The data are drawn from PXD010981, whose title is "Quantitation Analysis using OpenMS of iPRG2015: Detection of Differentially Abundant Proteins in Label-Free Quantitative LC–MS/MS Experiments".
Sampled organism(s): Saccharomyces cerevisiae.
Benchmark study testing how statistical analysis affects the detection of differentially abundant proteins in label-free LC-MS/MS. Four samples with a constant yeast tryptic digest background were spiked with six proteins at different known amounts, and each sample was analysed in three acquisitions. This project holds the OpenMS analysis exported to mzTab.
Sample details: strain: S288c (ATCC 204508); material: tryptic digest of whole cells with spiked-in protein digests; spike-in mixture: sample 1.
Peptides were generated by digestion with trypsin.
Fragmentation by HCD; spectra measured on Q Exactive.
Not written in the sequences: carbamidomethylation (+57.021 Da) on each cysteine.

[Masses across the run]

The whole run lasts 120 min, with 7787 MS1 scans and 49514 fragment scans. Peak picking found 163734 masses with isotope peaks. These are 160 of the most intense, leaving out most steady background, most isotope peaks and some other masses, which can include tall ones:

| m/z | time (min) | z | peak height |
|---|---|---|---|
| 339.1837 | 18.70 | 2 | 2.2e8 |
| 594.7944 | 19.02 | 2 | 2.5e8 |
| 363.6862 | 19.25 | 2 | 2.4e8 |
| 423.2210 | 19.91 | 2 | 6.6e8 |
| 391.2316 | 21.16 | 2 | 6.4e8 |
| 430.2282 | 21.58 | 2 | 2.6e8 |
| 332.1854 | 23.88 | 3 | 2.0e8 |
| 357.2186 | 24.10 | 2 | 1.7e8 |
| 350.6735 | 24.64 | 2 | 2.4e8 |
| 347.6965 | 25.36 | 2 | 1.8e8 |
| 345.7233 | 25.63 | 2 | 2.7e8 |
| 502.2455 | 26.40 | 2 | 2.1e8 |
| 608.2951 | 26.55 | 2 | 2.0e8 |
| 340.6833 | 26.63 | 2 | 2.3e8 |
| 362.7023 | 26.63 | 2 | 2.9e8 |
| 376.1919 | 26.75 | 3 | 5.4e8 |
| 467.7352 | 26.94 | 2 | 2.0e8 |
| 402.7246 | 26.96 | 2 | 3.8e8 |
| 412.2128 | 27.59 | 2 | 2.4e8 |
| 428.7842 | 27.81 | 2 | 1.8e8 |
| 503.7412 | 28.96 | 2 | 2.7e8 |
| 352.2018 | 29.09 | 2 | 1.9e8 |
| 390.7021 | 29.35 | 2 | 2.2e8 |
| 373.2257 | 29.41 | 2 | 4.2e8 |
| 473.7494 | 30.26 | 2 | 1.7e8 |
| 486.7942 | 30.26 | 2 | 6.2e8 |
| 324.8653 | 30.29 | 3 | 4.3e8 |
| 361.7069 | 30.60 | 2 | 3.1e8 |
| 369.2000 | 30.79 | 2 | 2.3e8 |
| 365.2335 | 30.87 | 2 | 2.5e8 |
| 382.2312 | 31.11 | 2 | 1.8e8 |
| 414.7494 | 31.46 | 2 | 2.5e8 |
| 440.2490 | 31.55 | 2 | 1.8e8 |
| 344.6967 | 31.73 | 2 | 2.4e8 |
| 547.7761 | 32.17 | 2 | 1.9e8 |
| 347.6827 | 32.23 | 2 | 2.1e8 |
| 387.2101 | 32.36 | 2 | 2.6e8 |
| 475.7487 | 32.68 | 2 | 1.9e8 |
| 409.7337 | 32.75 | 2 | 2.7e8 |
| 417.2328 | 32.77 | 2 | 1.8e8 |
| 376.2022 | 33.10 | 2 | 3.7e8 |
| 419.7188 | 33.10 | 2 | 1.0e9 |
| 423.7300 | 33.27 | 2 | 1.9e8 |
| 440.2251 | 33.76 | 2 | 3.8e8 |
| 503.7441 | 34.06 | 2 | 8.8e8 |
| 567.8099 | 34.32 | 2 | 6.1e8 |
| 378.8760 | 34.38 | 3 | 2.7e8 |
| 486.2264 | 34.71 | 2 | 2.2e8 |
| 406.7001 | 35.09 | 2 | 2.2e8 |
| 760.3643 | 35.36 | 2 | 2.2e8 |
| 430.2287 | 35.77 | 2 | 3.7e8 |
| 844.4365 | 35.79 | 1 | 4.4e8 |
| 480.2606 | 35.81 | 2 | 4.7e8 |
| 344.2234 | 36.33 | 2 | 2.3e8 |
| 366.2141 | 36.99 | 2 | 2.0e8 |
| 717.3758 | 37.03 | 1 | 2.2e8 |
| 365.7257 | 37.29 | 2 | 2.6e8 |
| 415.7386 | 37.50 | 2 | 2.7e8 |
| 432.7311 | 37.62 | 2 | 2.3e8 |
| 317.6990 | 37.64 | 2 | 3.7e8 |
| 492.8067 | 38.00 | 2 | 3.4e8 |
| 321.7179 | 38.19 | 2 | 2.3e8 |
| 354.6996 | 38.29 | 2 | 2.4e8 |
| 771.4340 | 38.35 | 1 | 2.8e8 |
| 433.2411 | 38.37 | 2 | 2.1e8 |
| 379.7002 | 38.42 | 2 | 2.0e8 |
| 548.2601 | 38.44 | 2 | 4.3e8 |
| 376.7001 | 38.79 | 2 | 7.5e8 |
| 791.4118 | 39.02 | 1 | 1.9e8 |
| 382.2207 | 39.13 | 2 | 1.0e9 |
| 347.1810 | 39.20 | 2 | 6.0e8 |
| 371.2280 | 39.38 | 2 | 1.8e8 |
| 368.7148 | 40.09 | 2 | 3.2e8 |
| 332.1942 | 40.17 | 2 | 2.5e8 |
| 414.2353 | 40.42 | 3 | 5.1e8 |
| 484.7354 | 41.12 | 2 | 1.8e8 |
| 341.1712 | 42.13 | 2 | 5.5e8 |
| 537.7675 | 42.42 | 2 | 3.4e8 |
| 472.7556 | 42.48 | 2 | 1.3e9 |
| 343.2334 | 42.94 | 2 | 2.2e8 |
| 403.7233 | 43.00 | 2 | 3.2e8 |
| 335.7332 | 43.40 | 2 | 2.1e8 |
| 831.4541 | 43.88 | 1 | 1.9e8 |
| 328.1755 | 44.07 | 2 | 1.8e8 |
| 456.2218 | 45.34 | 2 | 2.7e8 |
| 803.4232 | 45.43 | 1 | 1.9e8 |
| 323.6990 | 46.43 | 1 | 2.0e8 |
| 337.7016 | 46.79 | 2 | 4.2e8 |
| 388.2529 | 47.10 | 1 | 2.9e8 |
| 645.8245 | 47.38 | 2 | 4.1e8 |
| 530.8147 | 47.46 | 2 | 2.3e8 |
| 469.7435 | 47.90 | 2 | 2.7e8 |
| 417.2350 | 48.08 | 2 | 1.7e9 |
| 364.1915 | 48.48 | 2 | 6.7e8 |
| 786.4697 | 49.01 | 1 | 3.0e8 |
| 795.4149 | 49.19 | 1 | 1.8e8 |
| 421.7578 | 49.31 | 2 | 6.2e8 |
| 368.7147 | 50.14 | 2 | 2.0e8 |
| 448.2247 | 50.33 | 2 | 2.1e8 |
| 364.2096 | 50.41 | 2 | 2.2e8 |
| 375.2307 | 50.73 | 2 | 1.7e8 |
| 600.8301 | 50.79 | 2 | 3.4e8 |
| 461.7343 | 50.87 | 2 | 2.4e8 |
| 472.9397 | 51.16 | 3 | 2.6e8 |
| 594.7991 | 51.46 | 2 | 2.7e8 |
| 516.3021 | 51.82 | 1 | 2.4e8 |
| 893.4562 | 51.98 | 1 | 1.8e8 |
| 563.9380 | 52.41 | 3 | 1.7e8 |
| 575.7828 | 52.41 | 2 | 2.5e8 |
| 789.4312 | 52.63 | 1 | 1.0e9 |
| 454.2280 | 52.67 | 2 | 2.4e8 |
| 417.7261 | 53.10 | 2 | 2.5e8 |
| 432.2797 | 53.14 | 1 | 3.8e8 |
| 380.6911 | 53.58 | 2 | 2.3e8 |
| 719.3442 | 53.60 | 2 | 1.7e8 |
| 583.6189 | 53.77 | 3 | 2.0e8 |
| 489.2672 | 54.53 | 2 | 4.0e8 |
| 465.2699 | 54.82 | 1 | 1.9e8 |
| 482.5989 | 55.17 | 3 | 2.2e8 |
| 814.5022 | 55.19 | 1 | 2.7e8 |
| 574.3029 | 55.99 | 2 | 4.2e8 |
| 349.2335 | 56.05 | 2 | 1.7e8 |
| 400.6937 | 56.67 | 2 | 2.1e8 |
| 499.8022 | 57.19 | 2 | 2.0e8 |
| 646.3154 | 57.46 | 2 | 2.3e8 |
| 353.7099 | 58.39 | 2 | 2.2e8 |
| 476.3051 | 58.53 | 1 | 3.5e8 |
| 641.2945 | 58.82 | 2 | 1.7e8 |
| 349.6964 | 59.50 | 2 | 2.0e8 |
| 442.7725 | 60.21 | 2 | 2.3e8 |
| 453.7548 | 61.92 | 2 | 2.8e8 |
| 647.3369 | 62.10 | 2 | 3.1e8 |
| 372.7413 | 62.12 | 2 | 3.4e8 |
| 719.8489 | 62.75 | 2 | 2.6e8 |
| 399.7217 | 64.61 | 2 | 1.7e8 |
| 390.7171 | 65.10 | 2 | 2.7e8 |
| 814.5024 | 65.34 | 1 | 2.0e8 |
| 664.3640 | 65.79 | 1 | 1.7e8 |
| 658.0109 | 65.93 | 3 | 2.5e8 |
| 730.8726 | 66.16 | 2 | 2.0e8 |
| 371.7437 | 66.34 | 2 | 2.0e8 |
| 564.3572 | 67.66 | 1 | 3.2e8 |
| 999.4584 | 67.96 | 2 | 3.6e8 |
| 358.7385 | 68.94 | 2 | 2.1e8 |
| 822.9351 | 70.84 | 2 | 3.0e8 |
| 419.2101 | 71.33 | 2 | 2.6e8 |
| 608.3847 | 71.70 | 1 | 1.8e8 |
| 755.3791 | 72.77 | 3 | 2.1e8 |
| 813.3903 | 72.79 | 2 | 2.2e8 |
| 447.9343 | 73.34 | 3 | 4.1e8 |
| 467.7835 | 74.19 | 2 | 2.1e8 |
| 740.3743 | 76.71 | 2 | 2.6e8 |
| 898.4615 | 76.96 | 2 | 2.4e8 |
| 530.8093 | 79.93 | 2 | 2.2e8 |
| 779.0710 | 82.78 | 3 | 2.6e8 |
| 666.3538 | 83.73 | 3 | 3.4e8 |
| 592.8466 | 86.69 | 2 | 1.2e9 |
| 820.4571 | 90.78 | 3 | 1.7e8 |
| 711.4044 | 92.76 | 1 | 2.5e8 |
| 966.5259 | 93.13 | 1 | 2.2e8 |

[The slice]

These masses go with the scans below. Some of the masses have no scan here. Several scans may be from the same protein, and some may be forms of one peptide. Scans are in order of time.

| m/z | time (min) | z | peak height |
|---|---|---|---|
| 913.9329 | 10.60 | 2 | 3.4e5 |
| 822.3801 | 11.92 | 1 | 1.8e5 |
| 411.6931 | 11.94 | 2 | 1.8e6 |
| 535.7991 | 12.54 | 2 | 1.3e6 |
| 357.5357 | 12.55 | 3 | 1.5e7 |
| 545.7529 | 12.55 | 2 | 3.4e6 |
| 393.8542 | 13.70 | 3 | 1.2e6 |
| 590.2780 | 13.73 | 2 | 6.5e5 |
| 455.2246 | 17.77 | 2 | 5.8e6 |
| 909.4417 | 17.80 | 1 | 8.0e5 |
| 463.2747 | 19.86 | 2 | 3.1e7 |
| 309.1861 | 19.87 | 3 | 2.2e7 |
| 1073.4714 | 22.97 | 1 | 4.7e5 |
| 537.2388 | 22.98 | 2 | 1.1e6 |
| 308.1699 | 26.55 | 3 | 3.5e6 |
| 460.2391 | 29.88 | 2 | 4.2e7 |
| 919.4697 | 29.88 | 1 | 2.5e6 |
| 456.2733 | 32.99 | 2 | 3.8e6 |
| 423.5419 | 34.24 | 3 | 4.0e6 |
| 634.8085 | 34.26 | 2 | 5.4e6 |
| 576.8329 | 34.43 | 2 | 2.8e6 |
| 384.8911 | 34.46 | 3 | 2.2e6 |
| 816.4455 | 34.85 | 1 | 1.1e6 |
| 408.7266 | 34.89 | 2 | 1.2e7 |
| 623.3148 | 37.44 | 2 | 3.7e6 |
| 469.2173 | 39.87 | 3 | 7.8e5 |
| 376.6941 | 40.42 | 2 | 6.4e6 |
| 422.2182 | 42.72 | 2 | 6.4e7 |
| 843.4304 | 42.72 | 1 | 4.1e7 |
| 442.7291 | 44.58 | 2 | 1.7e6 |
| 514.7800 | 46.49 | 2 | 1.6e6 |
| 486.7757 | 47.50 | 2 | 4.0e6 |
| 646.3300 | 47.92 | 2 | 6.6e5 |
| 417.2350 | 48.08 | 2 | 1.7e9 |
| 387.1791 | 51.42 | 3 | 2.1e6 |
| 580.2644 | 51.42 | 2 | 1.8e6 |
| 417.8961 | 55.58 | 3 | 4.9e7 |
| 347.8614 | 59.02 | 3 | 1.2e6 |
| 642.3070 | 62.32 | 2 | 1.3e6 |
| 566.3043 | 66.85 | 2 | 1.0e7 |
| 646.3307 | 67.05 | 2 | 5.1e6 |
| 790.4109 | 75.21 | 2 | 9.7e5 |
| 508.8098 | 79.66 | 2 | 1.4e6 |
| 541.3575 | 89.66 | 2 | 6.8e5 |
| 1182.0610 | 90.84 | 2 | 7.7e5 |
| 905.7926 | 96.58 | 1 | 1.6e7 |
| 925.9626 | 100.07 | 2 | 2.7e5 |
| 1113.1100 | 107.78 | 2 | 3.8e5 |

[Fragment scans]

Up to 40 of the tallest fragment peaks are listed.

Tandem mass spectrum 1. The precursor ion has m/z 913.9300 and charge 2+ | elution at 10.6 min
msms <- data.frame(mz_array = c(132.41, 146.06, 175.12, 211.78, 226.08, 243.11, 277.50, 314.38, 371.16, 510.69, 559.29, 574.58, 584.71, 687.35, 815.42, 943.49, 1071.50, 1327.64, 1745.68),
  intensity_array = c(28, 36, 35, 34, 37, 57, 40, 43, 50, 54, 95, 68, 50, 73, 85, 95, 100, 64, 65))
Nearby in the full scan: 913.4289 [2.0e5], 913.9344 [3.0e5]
Peak identities: y1 175.12, y4 559.29, y5 687.35, y6 815.42, y10 1327.64, b2 243.11, b3 371.16, b2-17 226.08
Putative IDs:
1. NQQQQQQQQQQQQR via the M+1 peak | 0.85
2. NQQQ[+0.9840]QQQQQQQQQR | 0.10

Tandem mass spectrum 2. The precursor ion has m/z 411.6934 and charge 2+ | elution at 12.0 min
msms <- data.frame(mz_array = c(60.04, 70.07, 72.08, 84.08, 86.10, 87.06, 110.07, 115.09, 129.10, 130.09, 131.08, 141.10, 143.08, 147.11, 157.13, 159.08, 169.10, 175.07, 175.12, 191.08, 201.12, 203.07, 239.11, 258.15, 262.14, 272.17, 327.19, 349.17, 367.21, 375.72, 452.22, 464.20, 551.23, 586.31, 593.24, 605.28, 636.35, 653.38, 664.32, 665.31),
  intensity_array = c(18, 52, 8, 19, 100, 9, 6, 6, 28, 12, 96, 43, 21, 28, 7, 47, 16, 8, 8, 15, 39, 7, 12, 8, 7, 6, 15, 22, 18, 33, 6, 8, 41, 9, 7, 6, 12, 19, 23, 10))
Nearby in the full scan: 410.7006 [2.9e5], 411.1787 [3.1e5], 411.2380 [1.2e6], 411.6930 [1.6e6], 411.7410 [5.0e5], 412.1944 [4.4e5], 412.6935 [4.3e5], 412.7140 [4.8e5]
Peak identities: y1 147.11, y2 262.14, y3 349.17, y4 464.20, y5 551.23, y6 664.32, b2 159.08, y1-18 129.10, y1-17 130.09, a1 60.04, a2 131.08, internal SD-28 175.07, internal LS 201.12, internal SD 203.07, immonium K-17 84.08, immonium L/I 86.10
Putative IDs:
1. SALSDSDK | 0.99

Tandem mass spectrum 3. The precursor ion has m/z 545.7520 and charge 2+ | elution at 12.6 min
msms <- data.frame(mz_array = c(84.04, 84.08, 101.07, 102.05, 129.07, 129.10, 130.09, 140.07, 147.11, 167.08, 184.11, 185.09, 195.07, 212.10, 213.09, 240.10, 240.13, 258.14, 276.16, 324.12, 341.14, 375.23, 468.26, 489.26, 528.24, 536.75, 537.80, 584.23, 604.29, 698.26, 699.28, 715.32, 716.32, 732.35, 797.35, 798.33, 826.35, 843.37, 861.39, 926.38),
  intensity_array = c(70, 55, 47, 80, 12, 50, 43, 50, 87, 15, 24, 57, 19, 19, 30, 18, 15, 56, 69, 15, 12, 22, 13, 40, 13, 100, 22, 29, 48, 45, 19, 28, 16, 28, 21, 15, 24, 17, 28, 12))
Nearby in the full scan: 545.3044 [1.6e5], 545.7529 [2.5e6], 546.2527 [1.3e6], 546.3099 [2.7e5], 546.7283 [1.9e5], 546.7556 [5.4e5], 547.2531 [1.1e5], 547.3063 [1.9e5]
Peak identities: y1 147.11, y2 276.16, y3 375.23, y4 489.26, y5 604.29, y6 732.35, y7 861.39, y1-18 129.10, y1-17 130.09, y2-18 258.14, y6-17 715.32, y7-18 843.37, b2-18 212.10, b2-17 213.09, b3-18 341.14, b5-18 584.23, b6-18 698.26, b7-18 797.35, b7-17 798.33, b8-18 926.38, a1 101.07, precursor-18^2 536.75, immonium E-18 84.04, immonium K-17 84.08, immonium E 102.05
Putative IDs:
1. QTEQDNVEK | 0.99

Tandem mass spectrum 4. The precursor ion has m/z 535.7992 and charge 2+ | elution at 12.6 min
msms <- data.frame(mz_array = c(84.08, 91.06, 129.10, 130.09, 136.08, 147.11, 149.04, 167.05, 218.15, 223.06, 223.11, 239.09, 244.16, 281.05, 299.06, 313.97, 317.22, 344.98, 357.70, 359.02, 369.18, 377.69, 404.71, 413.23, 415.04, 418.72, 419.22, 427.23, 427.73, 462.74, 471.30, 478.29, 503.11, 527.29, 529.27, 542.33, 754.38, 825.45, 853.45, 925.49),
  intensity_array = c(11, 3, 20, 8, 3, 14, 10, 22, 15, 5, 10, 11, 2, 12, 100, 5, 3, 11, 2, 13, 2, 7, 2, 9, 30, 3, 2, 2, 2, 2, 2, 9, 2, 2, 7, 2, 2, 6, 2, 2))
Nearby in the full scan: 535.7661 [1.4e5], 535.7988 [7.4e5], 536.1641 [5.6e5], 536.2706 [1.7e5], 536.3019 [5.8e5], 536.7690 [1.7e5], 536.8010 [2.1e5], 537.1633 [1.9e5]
Peak identities: y1 147.11, y2 218.15, y3 317.22, y5 542.33, y8^2 478.29, b4 529.27, b6 754.38, b6^2 377.69, b7 853.45, b7^2 427.23, b8^2 462.74, y1-18 129.10, y1-17 130.09, b6-17^2 369.18, b7-17^2 418.72, precursor-17^2 527.29, immonium K-17 84.08
Putative IDs:
1. DRKEPQVAK | 0.99

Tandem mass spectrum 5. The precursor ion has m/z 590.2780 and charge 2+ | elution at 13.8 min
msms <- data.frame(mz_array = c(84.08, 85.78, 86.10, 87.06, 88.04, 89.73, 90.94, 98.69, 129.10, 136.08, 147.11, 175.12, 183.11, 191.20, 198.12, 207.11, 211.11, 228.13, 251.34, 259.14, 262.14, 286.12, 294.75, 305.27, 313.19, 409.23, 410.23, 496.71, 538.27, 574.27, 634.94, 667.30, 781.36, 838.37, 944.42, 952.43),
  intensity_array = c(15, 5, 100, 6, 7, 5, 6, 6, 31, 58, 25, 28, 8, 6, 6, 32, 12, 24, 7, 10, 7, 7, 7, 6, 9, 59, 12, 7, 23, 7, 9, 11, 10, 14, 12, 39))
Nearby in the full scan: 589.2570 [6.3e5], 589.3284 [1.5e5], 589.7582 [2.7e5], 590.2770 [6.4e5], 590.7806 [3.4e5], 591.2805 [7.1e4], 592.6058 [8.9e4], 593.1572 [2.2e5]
Peak identities: y1 175.12, y3 409.23, y4 538.27, y5 667.30, y6 781.36, y7 838.37, y8 952.43, b2 228.13, b2-17 211.11, internal NNG 286.12, immonium L/I 86.10, immonium N 87.06
Putative IDs:
1. INNGNEEPHR | 0.99

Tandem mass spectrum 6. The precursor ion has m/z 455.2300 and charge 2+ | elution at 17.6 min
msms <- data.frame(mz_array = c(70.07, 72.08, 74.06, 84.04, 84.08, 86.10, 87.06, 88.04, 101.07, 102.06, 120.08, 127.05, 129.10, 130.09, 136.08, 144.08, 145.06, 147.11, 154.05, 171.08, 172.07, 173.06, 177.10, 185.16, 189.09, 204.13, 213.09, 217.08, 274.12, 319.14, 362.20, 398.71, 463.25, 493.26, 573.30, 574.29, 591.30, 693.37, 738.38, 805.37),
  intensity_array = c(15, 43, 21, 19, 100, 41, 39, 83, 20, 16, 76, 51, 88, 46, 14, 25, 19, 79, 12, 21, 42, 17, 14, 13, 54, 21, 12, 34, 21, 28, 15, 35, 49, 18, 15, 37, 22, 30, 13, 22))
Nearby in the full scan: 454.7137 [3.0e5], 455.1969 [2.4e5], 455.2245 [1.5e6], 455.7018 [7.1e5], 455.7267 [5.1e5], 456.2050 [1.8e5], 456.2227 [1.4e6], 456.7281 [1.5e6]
Peak identities: y1 147.11, y5 493.26, y7 693.37, b2 217.08, y1-18 129.10, y1-17 130.09, a2 189.09, immonium T 74.06, immonium E-18 84.04, immonium K-17 84.08, immonium L/I 86.10, immonium E 102.06
Putative IDs:
1. SESLTASSK | 0.90

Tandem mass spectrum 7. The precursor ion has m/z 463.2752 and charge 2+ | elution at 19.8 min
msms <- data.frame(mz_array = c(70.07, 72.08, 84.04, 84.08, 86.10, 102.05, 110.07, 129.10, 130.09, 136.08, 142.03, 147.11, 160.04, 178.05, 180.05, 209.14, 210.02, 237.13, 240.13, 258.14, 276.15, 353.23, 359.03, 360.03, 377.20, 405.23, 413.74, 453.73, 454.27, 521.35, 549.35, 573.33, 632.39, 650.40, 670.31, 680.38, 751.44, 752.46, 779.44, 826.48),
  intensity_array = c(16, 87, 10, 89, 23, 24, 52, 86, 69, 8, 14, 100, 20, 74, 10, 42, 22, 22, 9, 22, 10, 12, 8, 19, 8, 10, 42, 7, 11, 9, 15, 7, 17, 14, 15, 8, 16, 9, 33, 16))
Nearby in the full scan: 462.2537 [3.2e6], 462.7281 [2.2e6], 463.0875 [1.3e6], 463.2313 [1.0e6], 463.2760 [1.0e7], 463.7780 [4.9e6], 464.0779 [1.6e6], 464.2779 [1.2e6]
Peak identities: y1 147.11, y2 276.15, y3 377.20, y5 573.33, y7 826.48, y7^2 413.74, b3 353.23, b5 549.35, b6 650.40, b7 779.44, y1-18 129.10, y1-17 130.09, y2-18 258.14, y7-17^2 405.23, b6-18 632.39, a7 751.44, precursor-18^2 454.27, immonium P 70.07, immonium V 72.08, immonium E-18 84.04, immonium K-17 84.08, immonium E 102.05
Putative IDs:
1. VPRPVTEK | 0.99

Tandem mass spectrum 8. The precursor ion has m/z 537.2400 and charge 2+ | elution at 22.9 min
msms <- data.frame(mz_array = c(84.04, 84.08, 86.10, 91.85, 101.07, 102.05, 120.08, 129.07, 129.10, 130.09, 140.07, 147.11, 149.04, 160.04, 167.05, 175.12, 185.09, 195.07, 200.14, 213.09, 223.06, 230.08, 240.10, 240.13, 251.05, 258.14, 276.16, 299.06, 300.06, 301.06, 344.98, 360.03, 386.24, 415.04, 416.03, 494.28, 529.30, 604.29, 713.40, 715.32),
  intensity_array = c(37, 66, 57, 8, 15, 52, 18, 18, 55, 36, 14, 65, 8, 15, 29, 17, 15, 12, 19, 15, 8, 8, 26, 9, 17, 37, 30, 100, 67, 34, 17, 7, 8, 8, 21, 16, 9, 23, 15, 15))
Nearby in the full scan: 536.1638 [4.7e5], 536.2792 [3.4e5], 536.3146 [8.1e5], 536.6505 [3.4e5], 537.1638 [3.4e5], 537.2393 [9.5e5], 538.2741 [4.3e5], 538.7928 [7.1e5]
Relative to scan 3, the neutral mass is about 17.02 Da lighter. Shared peaks include scan 3's y1, y2 and y5.
Peak identities: y1 147.11, y2 276.16, y5 604.29, b2 213.09, y1-18 129.10, y1-17 130.09, y2-18 258.14, y6-17 715.32, b2-18 195.07, a1 84.04, a2 185.09, immonium K-17 84.08, immonium Q 101.07, immonium E 102.05
Putative IDs:
1. [-17.0265]-QTEQDNVEK | 0.99

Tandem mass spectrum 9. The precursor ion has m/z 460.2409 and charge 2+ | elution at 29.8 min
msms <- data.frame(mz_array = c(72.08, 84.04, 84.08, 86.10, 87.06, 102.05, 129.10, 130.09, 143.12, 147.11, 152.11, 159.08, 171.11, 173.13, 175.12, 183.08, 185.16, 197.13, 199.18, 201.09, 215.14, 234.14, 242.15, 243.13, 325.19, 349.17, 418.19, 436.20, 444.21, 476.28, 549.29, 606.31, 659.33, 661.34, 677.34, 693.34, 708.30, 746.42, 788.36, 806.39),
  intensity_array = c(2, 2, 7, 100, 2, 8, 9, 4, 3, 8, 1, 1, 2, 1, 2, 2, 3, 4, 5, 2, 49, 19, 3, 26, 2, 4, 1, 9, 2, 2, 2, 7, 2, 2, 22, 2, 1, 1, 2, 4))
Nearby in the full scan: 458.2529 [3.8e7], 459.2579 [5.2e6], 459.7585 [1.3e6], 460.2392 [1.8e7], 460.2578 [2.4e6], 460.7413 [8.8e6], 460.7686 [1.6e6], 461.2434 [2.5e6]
Peak identities: y1 147.11, y2 234.14, y3 349.17, y4 436.20, y5 549.29, y6 606.31, y7 677.34, y8 806.39, b2 243.13, y1-18 129.10, y1-17 130.09, y4-18 418.19, y7-18 659.33, y8-18 788.36, a2 215.14, internal GL-28 143.12, internal GL 171.11, internal EA-18 183.08, internal EA 201.09, internal AGL 242.15, immonium E-18 84.04, immonium K-17 84.08, immonium L/I 86.10, immonium E 102.05
Putative IDs:
1. LEAGLSDSK | 0.99

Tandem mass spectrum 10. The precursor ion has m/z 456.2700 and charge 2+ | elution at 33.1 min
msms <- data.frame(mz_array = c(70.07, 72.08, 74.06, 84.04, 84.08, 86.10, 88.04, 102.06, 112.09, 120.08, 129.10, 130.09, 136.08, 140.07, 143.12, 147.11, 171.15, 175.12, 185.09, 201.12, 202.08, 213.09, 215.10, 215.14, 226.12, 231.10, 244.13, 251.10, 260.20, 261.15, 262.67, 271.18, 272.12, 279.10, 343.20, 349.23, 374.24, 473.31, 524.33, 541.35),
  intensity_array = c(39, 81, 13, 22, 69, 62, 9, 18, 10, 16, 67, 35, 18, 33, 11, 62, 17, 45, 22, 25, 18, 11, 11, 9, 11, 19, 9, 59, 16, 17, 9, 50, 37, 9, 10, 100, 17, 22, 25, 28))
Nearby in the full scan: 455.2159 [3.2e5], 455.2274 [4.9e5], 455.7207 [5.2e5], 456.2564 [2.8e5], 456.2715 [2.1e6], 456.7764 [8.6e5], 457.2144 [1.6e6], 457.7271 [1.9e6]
Peak identities: none
Putative IDs: not identified

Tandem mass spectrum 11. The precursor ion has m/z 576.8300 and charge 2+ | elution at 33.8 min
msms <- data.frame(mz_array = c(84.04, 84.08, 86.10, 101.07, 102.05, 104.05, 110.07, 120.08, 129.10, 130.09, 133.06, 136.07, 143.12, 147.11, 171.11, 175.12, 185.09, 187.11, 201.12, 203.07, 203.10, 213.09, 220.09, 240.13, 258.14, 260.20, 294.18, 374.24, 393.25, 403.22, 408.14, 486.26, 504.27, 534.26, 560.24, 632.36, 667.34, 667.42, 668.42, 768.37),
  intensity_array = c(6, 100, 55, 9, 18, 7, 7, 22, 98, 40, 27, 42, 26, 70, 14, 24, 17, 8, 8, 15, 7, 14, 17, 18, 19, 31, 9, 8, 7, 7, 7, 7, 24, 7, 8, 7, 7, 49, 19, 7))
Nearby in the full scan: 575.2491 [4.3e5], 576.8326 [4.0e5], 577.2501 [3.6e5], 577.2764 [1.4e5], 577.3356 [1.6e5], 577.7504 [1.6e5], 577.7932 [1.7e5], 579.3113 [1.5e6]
Peak identities: y1 147.11, y3 374.24, y6 667.42, b2 258.14, b4 486.26, y1-18 129.10, y1-17 130.09, y9-17^2 504.27, b2-18 240.13, immonium E-18 84.04, immonium K-17 84.08, immonium Q 101.07, immonium E 102.05
Putative IDs:
1. KEEVPPVVQK | 0.90

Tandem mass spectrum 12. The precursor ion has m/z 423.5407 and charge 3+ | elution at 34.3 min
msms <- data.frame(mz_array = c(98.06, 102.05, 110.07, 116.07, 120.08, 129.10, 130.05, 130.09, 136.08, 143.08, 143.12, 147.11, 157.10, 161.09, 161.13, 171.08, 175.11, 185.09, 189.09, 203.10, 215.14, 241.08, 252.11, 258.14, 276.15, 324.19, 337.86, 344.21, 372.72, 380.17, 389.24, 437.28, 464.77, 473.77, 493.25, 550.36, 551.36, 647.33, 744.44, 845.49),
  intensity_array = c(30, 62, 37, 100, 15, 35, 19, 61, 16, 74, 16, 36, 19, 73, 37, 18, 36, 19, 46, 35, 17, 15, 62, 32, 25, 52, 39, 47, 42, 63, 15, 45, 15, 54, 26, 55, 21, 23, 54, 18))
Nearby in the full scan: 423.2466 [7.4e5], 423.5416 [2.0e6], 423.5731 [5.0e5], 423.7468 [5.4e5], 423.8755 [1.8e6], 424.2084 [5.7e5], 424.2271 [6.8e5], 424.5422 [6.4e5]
Peak identities: y1 147.11, y2 276.15, y3 389.24, y5 647.33, b2 252.11, b3 380.17, b4 493.25, y1-18 129.10, y1-17 130.09, y2-18 258.14, immonium E 102.05, immonium H 110.07
Putative IDs:
1. NHQLEEEIEK | 0.99

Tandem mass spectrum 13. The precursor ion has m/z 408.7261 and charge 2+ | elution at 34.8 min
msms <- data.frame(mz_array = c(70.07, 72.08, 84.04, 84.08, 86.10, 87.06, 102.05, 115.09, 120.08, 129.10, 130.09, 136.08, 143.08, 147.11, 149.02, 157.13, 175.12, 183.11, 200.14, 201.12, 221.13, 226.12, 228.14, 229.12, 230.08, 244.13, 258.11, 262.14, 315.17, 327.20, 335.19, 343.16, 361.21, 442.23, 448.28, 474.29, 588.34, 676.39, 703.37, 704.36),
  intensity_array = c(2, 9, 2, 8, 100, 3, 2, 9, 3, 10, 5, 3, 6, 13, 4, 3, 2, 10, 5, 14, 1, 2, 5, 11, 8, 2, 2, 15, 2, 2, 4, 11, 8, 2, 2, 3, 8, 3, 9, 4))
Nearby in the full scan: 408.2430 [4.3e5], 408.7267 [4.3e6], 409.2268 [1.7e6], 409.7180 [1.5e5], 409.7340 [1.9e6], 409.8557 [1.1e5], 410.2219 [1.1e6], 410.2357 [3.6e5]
Peak identities: y1 147.11, y2 262.14, y3 361.21, y4 474.29, y5 588.34, y6 703.37, b2 229.12, b3 343.16, y1-18 129.10, y1-17 130.09, y2-18 244.13, a2 201.12, a3 315.17, internal NL-28 200.14, internal NL 228.14, internal DN 230.08, internal DNLV 442.23, immonium V 72.08, immonium K-17 84.08, immonium L/I 86.10, immonium N 87.06
Putative IDs:
1. LDNLVDK | 0.98

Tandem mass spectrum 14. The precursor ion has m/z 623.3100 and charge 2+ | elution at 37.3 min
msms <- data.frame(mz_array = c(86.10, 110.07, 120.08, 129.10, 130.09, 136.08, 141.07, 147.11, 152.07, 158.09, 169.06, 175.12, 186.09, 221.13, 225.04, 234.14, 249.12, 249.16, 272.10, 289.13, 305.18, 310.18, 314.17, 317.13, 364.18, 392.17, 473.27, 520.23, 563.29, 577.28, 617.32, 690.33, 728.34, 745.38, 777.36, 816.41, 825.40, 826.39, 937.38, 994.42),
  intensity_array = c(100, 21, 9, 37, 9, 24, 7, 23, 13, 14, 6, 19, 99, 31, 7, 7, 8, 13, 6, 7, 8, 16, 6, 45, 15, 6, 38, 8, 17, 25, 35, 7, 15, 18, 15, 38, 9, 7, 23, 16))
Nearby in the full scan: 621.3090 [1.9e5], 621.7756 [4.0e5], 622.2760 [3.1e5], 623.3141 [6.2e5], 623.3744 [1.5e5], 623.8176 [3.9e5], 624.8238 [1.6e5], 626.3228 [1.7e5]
Peak identities: y1 147.11, y2 234.14, y3 305.18, y5 473.27, y7 617.32, y8 745.38, y9 816.41, b2 186.09, b3 317.13, y1-18 129.10, y1-17 130.09, y8-17 728.34, y8-18^2 364.18, b2-17 169.06, a2 158.09, a3 289.13, immonium L/I 86.10
Putative IDs:
1. ANMLAQGSPAASK | 0.90

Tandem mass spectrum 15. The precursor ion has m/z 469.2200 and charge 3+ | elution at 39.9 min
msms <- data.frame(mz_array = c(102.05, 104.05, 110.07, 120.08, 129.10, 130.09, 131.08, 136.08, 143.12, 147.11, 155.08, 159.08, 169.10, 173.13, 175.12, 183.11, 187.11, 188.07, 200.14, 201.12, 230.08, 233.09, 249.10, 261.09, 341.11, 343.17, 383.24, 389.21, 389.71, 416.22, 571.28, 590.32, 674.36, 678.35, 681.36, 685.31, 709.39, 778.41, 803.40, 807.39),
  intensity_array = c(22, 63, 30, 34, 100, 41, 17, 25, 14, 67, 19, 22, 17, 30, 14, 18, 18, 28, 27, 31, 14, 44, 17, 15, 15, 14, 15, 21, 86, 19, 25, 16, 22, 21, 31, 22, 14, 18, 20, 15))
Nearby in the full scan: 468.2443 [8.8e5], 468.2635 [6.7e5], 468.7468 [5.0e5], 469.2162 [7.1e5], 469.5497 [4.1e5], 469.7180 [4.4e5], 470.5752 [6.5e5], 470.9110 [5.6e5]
Peak identities: y1 147.11, y3 383.24, y5 674.36, y6 803.40, b2 261.09, y1-18 129.10, y1-17 130.09, a2 233.09, internal GGD 230.08, immonium E 102.05, immonium M 104.05, immonium H 110.07, immonium Y 136.08
Putative IDs:
1. MEGGDLEYQHVK | 0.90

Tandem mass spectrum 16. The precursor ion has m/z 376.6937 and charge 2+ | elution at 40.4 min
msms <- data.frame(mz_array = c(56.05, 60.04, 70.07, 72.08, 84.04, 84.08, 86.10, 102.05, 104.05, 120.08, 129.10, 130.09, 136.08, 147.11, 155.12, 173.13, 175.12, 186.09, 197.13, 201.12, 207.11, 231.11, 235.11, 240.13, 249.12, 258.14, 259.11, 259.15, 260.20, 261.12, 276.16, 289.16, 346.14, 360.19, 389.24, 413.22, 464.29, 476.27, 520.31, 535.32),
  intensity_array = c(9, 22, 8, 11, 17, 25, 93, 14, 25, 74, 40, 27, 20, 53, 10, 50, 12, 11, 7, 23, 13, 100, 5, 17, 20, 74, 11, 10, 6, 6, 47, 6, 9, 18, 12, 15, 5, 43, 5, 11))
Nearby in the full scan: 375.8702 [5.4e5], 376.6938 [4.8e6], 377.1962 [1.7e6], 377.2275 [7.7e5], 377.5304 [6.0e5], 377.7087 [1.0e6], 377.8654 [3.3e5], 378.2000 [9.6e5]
Peak identities: none
Putative IDs: unidentified

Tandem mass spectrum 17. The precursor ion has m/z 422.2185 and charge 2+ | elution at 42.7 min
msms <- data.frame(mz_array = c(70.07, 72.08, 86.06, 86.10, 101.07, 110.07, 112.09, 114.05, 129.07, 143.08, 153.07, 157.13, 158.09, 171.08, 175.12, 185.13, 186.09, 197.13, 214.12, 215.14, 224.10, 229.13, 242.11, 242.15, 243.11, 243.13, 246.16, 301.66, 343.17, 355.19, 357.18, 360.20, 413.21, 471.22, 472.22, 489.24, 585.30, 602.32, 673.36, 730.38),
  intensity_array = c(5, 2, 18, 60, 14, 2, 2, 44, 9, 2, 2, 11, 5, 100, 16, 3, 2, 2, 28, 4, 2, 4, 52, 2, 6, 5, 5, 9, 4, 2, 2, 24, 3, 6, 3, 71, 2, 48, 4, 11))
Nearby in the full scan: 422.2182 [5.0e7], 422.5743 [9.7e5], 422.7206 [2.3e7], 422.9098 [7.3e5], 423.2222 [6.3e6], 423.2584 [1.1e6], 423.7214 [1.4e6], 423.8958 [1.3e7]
Peak identities: y1 175.12, y2 246.16, y3 360.20, y4 489.24, y5 602.32, y5^2 301.66, y6 673.36, y7 730.38, b1 114.05, b2 171.08, b3 242.11, b4 355.19, y1-17 158.09, y2-17 229.13, y3-17 343.17, y4-18 471.22, y4-17 472.22, y5-17 585.30, y7-17^2 357.18, b2-18 153.07, b3-18 224.10, a1 86.06, a2 143.08, a3 214.12, precursor-18^2 413.21, internal GA-28 101.07, internal GA 129.07, internal AI-28 157.13, internal AI 185.13, internal NA 186.09, internal IE-28 215.14, internal GAI 242.15, internal IE 243.13, immonium L/I 86.10, immonium R-17 112.09
Putative IDs:
1. [+42.0106]-AGAIENAR | 0.99

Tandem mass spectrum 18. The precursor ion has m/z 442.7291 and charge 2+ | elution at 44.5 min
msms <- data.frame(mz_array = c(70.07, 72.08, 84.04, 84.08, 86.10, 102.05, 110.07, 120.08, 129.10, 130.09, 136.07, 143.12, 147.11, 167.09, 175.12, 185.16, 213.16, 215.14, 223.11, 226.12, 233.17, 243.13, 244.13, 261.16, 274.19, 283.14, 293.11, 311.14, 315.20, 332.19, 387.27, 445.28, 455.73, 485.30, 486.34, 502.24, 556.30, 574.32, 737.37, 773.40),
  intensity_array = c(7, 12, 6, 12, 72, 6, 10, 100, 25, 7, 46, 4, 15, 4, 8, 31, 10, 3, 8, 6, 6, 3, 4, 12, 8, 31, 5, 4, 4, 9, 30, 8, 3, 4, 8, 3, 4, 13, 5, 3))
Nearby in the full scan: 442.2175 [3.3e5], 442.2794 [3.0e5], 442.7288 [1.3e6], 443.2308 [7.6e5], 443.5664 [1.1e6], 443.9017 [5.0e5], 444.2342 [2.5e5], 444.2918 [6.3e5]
Peak identities: y1 147.11, y2 261.16, y3 332.19, y4 445.28, y5 574.32, y6 737.37, b2 311.14, y1-18 129.10, y1-17 130.09, y2-17 244.13, y5-18 556.30, a2 283.14, internal EL-28 215.14, internal EL 243.13, immonium E-18 84.04, immonium K-17 84.08, immonium L/I 86.10, immonium E 102.05, immonium F 120.08, immonium Y 136.07
Putative IDs:
1. FYELANK | 0.99

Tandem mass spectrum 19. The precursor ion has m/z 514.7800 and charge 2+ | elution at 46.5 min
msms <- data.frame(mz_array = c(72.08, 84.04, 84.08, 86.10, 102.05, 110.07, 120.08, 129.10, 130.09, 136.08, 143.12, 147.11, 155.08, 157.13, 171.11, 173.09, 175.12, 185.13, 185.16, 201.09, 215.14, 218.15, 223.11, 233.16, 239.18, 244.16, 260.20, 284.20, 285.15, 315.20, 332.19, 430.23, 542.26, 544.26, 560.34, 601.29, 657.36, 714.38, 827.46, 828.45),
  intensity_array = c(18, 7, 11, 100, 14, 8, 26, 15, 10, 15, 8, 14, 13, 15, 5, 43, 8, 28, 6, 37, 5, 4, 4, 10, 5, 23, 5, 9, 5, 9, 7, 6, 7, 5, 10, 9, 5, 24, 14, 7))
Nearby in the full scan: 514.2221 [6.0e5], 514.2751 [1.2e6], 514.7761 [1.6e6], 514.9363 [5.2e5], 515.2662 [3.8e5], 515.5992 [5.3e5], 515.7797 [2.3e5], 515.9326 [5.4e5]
Peak identities: none
Putative IDs: unidentified

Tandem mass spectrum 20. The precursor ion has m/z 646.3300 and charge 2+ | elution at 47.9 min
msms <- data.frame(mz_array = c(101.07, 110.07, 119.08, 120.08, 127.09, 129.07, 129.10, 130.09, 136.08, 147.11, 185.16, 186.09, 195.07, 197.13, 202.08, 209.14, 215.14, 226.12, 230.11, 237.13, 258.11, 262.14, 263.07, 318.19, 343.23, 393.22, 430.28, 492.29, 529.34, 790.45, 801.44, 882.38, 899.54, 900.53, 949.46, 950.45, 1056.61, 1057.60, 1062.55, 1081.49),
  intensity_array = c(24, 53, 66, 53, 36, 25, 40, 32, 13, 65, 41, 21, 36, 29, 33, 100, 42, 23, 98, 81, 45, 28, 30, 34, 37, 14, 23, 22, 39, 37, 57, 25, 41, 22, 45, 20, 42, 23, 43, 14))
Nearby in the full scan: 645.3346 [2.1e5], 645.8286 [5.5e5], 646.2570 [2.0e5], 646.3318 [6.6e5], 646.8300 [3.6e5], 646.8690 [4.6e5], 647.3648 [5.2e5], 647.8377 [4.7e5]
Peak identities: y1 147.11, y3 343.23, y9 949.46, y10 1062.55, b2 230.11, y1-18 129.10, y1-17 130.09, immonium Q 101.07
Putative IDs:
1. TQLGSTMTEPVK | 0.90

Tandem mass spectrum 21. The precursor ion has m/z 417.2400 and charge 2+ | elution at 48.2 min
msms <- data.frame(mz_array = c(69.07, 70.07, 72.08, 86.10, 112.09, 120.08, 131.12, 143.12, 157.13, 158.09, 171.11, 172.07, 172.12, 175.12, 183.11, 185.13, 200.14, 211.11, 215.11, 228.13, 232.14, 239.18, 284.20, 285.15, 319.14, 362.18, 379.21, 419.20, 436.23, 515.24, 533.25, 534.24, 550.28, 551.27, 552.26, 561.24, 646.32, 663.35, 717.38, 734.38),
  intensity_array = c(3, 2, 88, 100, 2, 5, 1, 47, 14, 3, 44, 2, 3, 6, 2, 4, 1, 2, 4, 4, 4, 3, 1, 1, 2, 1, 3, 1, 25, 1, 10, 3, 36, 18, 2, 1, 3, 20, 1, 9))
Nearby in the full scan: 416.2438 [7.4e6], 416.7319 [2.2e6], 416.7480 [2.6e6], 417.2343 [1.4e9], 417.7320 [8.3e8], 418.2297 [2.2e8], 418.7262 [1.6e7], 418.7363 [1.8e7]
Peak identities: y1 175.12, y4 550.28, b2 171.11, b3 284.20, y1-17 158.09, a2 143.12, immonium L/I 86.10, immonium R-17 112.09
Putative IDs:
1. GLILMMR | 0.70

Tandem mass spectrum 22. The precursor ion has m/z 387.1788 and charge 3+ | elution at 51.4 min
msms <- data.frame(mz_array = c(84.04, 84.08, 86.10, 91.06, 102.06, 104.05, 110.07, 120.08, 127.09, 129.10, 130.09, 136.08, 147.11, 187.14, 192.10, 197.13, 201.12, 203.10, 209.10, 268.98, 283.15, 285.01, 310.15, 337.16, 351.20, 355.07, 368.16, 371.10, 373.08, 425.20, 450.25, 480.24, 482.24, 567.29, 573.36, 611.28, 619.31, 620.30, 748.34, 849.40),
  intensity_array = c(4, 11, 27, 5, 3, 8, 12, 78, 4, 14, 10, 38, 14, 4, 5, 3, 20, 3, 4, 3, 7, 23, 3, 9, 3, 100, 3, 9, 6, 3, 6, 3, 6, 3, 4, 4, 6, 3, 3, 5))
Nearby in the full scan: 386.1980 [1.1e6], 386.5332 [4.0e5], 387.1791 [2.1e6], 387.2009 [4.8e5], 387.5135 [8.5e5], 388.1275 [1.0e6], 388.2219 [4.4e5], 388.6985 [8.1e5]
Peak identities: y1 147.11, y4 482.24, y5 619.31, y5^2 310.15, y6 748.34, y7 849.40, y7^2 425.20, y1-18 129.10, y1-17 130.09, a2 283.15, internal TEH 368.16, immonium E-18 84.04, immonium K-17 84.08, immonium E 102.06, immonium M 104.05, immonium H 110.07, immonium F 120.08, immonium Y 136.08
Putative IDs:
1. FYTEHFGMK | 0.99

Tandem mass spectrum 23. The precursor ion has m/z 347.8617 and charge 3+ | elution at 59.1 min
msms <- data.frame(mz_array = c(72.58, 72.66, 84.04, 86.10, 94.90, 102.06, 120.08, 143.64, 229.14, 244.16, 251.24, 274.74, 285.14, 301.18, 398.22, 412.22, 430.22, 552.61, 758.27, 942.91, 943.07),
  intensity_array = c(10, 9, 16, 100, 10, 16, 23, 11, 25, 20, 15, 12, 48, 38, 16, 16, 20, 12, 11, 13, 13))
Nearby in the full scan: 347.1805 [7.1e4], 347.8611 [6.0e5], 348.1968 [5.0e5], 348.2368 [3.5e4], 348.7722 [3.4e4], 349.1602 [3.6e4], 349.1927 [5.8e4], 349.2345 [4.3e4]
Peak identities: y2 244.16, y3 301.18, y4 430.22, b2 285.14, b3 398.22, y4-18 412.22, immonium E-18 84.04, immonium L/I 86.10, immonium E 102.06, immonium F 120.08
Putative IDs:
1. FHLTIEGPK | 0.99

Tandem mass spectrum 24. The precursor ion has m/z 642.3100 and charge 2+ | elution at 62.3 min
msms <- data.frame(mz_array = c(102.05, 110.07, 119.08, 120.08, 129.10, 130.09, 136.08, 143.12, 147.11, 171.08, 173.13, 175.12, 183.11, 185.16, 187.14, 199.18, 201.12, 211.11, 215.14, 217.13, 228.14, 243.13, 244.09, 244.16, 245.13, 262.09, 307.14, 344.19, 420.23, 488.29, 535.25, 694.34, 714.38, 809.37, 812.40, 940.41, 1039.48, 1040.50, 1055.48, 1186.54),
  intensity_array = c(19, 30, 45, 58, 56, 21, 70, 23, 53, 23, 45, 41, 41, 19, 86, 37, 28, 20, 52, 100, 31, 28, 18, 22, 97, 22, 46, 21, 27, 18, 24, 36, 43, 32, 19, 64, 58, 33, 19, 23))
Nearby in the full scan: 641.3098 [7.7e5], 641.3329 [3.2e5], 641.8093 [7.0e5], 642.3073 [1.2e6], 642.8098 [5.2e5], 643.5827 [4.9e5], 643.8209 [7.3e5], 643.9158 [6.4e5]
Peak identities: y1 175.12, y6 694.34, y7 809.37, y8 940.41, y9 1039.48, y10 1186.54, b2 245.13, b3 344.19, a2 217.13, immonium F 120.08, immonium Y 136.08
Putative IDs:
1. PFVMDTSYPAR | 0.99

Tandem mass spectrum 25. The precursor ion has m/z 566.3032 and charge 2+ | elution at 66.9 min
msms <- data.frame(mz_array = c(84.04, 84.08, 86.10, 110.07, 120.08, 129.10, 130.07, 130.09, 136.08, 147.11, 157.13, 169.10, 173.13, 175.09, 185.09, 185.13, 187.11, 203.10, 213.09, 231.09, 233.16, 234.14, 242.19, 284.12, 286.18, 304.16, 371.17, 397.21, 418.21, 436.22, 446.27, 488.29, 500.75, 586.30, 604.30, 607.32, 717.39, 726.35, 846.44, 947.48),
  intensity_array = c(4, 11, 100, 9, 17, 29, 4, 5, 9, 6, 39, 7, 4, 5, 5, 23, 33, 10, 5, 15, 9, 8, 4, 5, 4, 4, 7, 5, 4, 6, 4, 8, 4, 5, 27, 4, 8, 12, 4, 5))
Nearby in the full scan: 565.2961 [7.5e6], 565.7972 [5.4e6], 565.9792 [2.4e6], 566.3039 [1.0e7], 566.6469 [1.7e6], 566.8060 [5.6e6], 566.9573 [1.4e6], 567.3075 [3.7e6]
Peak identities: y3 418.21, y6 717.39, b2 231.09, b2-18 213.09, b4-18 397.21, a2 203.10, immonium E-18 84.04, immonium L/I 86.10
Putative IDs:
1. TELAVLSQDR | 0.85

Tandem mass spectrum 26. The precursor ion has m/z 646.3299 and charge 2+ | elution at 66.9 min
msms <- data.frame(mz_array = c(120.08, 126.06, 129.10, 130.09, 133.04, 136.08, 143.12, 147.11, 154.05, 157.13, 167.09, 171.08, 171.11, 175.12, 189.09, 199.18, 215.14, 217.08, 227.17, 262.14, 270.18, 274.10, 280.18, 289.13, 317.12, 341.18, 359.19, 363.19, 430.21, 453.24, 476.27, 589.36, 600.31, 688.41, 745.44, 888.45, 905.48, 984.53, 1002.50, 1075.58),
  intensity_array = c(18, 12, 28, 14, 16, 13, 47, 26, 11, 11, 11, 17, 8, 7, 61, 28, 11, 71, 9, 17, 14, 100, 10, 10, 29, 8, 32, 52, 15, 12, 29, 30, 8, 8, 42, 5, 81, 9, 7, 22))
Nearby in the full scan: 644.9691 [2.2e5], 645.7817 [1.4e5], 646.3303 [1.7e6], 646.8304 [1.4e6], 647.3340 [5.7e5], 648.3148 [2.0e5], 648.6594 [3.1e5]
Peak identities: y1 147.11, y2 262.14, y3 363.19, y4 476.27, y5 589.36, y6 688.41, y7 745.44, y8 905.48, y8^2 453.24, y10 1075.58, b2 217.08, b3 274.10, y1-18 129.10, y1-17 130.09, y8-17 888.45, a2 189.09, internal GI-28 143.12, internal GI 171.11, internal LI-28 199.18, internal IT 215.14, internal LI 227.17, internal GVL 270.18, immonium C(cam) 133.04
Putative IDs:
1. SEGICGVLITDK | 0.99

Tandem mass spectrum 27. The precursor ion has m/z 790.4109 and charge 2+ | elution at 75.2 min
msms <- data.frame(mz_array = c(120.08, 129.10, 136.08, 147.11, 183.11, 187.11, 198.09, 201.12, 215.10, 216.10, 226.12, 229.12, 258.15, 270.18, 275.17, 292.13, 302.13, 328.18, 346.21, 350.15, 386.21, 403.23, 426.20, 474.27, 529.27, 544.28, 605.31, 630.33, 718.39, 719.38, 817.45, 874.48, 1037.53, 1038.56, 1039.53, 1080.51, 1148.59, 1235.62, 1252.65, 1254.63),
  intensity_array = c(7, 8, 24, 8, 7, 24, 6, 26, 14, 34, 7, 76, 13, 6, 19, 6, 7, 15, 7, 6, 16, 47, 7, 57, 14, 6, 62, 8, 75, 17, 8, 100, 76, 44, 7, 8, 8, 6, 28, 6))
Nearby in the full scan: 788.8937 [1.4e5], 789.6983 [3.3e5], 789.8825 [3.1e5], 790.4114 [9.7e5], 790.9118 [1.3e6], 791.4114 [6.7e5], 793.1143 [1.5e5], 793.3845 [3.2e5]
Peak identities: y1 147.11, y2 275.17, y3 346.21, y4 403.23, y5 474.27, y6 605.31, y7 718.39, y8 817.45, y9 874.48, y10 1037.53, y12 1252.65, b2 229.12, b3 328.18, y1-18 129.10, y2-17 258.15, y4-17 386.21, y11-17 1148.59, y12-17 1235.62, a2 201.12, internal VS 187.11, internal SQ-18 198.09, internal DV 215.10, internal SQ 216.10, internal GVI 270.18, internal QY 292.13, internal DVS 302.13, immonium Y 136.08
Putative IDs:
1. IDVSQYGVIMAGAQK | 0.99

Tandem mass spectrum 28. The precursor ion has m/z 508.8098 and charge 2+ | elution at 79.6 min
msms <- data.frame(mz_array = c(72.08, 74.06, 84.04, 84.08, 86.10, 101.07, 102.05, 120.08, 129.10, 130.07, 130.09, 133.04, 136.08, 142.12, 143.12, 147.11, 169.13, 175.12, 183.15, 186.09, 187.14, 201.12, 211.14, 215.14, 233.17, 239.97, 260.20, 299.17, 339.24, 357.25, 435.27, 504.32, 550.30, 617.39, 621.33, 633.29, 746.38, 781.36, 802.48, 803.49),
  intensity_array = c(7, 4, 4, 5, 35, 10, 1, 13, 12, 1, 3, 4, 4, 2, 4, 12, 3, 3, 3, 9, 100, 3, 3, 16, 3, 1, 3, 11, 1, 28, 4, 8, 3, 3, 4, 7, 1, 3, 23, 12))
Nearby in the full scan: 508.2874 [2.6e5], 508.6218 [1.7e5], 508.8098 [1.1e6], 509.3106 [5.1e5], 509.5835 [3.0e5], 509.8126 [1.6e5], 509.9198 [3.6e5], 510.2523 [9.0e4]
Peak identities: y1 147.11, y2 260.20, y3 357.25, y4 504.32, y5 617.39, y7 802.48, b2 215.14, y1-18 129.10, y1-17 130.09, y3-18 339.24, a1 74.06, a2 187.14, internal PI-28 183.15, internal GQ 186.09, internal PI 211.14, internal LGQ 299.17, immonium Q-17 84.04, immonium K-17 84.08, immonium L/I 86.10, immonium Q 101.07, immonium F 120.08
Putative IDs:
1. TLGQIFPIK | 0.99

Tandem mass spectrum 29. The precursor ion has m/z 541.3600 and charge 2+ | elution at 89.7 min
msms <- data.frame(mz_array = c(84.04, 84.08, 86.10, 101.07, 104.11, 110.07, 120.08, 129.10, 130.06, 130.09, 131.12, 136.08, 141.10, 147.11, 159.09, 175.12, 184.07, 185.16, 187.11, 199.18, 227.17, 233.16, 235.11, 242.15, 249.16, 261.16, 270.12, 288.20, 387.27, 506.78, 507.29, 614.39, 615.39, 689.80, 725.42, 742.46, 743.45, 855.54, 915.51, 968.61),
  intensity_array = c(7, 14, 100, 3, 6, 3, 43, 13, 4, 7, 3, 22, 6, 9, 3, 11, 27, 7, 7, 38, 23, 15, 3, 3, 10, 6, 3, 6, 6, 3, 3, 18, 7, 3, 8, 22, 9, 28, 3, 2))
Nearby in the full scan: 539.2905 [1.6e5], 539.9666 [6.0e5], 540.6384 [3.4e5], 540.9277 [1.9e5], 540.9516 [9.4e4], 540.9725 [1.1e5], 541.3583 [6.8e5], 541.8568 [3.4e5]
Peak identities: y1 175.12, y2 288.20, y3 387.27, y5 614.39, y6 742.46, y7 855.54, y8 968.61, b2 227.17, y6-17 725.42, a2 199.18, internal LQ 242.15, immonium Q-17 84.04, immonium L/I 86.10, immonium Q 101.07
Putative IDs:
1. LLLQNLVIR | 0.90

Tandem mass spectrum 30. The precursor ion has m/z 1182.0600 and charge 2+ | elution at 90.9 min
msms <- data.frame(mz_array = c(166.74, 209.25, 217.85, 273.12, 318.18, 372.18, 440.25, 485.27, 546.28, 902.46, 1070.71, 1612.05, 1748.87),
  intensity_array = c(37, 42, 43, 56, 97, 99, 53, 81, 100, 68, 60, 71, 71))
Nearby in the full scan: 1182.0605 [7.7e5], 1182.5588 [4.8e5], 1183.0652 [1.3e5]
Peak identities: y3 318.18, y5 546.28, y8 902.46, b3 273.12, b4 372.18, b5 485.27
Putative IDs:
1. GTNVLMADGSIECIENIEVGNK | 0.90

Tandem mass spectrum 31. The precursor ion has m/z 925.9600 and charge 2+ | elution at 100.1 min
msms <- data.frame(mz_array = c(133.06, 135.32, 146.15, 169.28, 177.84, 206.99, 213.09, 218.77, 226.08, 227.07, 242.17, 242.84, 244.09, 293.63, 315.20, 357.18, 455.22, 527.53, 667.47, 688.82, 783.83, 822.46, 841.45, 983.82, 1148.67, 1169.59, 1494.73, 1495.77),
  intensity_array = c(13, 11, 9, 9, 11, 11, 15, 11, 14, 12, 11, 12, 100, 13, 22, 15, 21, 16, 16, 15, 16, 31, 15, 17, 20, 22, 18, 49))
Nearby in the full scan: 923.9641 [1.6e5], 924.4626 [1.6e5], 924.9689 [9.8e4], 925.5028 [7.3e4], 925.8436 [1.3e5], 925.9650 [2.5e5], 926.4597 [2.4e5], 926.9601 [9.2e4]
Peak identities: y7 822.46, y10 1169.59, y13 1494.73, b2 244.09, b3 357.18, b2-18 226.08, b2-17 227.07
Putative IDs:
1. DQLPDLESMGLTQLYK | 0.90

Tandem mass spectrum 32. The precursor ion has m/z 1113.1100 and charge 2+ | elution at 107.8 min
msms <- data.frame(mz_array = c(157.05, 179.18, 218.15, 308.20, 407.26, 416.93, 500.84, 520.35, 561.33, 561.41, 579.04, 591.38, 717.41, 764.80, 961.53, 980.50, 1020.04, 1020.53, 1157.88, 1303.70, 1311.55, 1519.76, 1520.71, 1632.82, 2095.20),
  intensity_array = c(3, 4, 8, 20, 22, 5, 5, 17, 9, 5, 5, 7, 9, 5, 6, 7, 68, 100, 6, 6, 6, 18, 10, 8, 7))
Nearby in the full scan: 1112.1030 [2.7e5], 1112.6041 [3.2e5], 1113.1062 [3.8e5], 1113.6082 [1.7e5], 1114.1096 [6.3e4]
Peak identities: none
Putative IDs: no confident match

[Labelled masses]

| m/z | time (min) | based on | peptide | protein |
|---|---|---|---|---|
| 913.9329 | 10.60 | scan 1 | NQQQQQQQQQQQQR via the M+1 peak | GAL11 |
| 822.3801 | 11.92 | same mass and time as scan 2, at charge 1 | SALSDSDK | VMA1 |
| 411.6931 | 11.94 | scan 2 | SALSDSDK | VMA1 |
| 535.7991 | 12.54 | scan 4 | DRKEPQVAK | VMA1 |
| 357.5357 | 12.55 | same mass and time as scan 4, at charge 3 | DRKEPQVAK | VMA1 |
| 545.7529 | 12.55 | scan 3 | QTEQDNVEK | TPM1 |
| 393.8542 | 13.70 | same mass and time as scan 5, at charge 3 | INNGNEEPHR | GLO1 |
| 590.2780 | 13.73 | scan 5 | INNGNEEPHR | GLO1 |
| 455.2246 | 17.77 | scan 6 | SESLTASSK | YKT6 |
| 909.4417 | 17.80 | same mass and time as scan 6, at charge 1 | SESLTASSK | YKT6 |
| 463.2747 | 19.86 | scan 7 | VPRPVTEK | VMA1 |
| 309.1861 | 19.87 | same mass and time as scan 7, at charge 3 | VPRPVTEK | VMA1 |
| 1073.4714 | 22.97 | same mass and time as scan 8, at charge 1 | [-17.0265]-QTEQDNVEK | TPM1 |
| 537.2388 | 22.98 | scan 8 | [-17.0265]-QTEQDNVEK | TPM1 |
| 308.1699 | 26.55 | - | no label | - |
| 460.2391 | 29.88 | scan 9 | LEAGLSDSK | TPM1 |
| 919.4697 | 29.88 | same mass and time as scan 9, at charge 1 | LEAGLSDSK | TPM1 |
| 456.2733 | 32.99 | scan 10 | no label | - |
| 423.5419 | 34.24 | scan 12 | NHQLEEEIEK | TPM1 |
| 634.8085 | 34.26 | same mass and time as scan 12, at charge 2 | NHQLEEEIEK | TPM1 |
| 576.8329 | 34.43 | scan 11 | KEEVPPVVQK | SCS2 |
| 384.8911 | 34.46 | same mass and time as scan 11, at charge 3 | KEEVPPVVQK | SCS2 |
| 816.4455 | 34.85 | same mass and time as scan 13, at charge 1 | LDNLVDK | YKT6 |
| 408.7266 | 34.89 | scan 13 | LDNLVDK | YKT6 |
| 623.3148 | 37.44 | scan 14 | ANMLAQGSPAASK | SNF1 |
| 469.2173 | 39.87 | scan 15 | MEGGDLEYQHVK | YCR043C |
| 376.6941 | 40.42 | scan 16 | no label | - |
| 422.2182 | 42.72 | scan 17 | [+42.0106]-AGAIENAR | VMA1 |
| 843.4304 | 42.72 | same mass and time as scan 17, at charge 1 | [+42.0106]-AGAIENAR | VMA1 |
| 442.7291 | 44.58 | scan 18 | FYELANK | MRPL35 |
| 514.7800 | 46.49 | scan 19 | no label | - |
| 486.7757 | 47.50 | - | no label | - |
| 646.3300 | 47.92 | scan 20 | TQLGSTMTEPVK | GAL11 |
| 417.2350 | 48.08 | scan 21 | GLILMMR (uncertain) | CTR86, if the peptide is right |
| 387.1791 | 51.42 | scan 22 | FYTEHFGMK | GLO1 |
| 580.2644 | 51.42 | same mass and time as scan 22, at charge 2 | FYTEHFGMK | GLO1 |
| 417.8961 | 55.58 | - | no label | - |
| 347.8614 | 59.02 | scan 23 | FHLTIEGPK | VMA1 |
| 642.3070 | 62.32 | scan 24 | PFVMDTSYPAR | HXK2 |
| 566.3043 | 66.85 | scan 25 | TELAVLSQDR | SLH1 |
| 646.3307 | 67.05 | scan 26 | SEGICGVLITDK | YKT6 |
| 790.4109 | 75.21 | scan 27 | IDVSQYGVIMAGAQK | SER1 |
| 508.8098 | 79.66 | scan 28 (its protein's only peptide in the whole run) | TLGQIFPIK | ATG18 (rests on one peptide) |
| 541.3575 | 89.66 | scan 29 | LLLQNLVIR | CTR86 |
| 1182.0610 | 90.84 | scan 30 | GTNVLMADGSIECIENIEVGNK | VMA1 |
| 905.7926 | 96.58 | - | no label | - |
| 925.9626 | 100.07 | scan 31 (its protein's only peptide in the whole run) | DQLPDLESMGLTQLYK | MED7 (rests on one peptide) |
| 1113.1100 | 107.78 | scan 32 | no label | - |

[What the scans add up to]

- Scans 1 and 20: 2 peptides of Mediator of RNA polymerase II transcription subunit 15 (GAL11, P19659). These scans cover residues 146-159 and 322-333 of its 1081 residues.
- Scans 2, 4, 7, 17, 23 and 30: 6 peptides of V-type proton ATPase catalytic subunit A (VMA1, P17255). These scans cover residues 2-9, 220-227, 288-309, 481-489, 537-545 and 960-967 of its 1071 residues.
- Scans 3, 8, 9 and 12: 3 peptides of Tropomyosin-1 (TPM1, P17536). These scans cover residues 60-77 and 88-97 of its 199 residues.
- Scans 5 and 22: 2 peptides of Glyoxalase I (GLO1, P50107). These scans cover residues 39-47 and 104-113 of its 326 residues.
- Scans 6, 13 and 26: 3 peptides of Synaptobrevin homolog YKT6 (YKT6, P36015). These scans cover residues 72-83 and 169-184 of its 200 residues.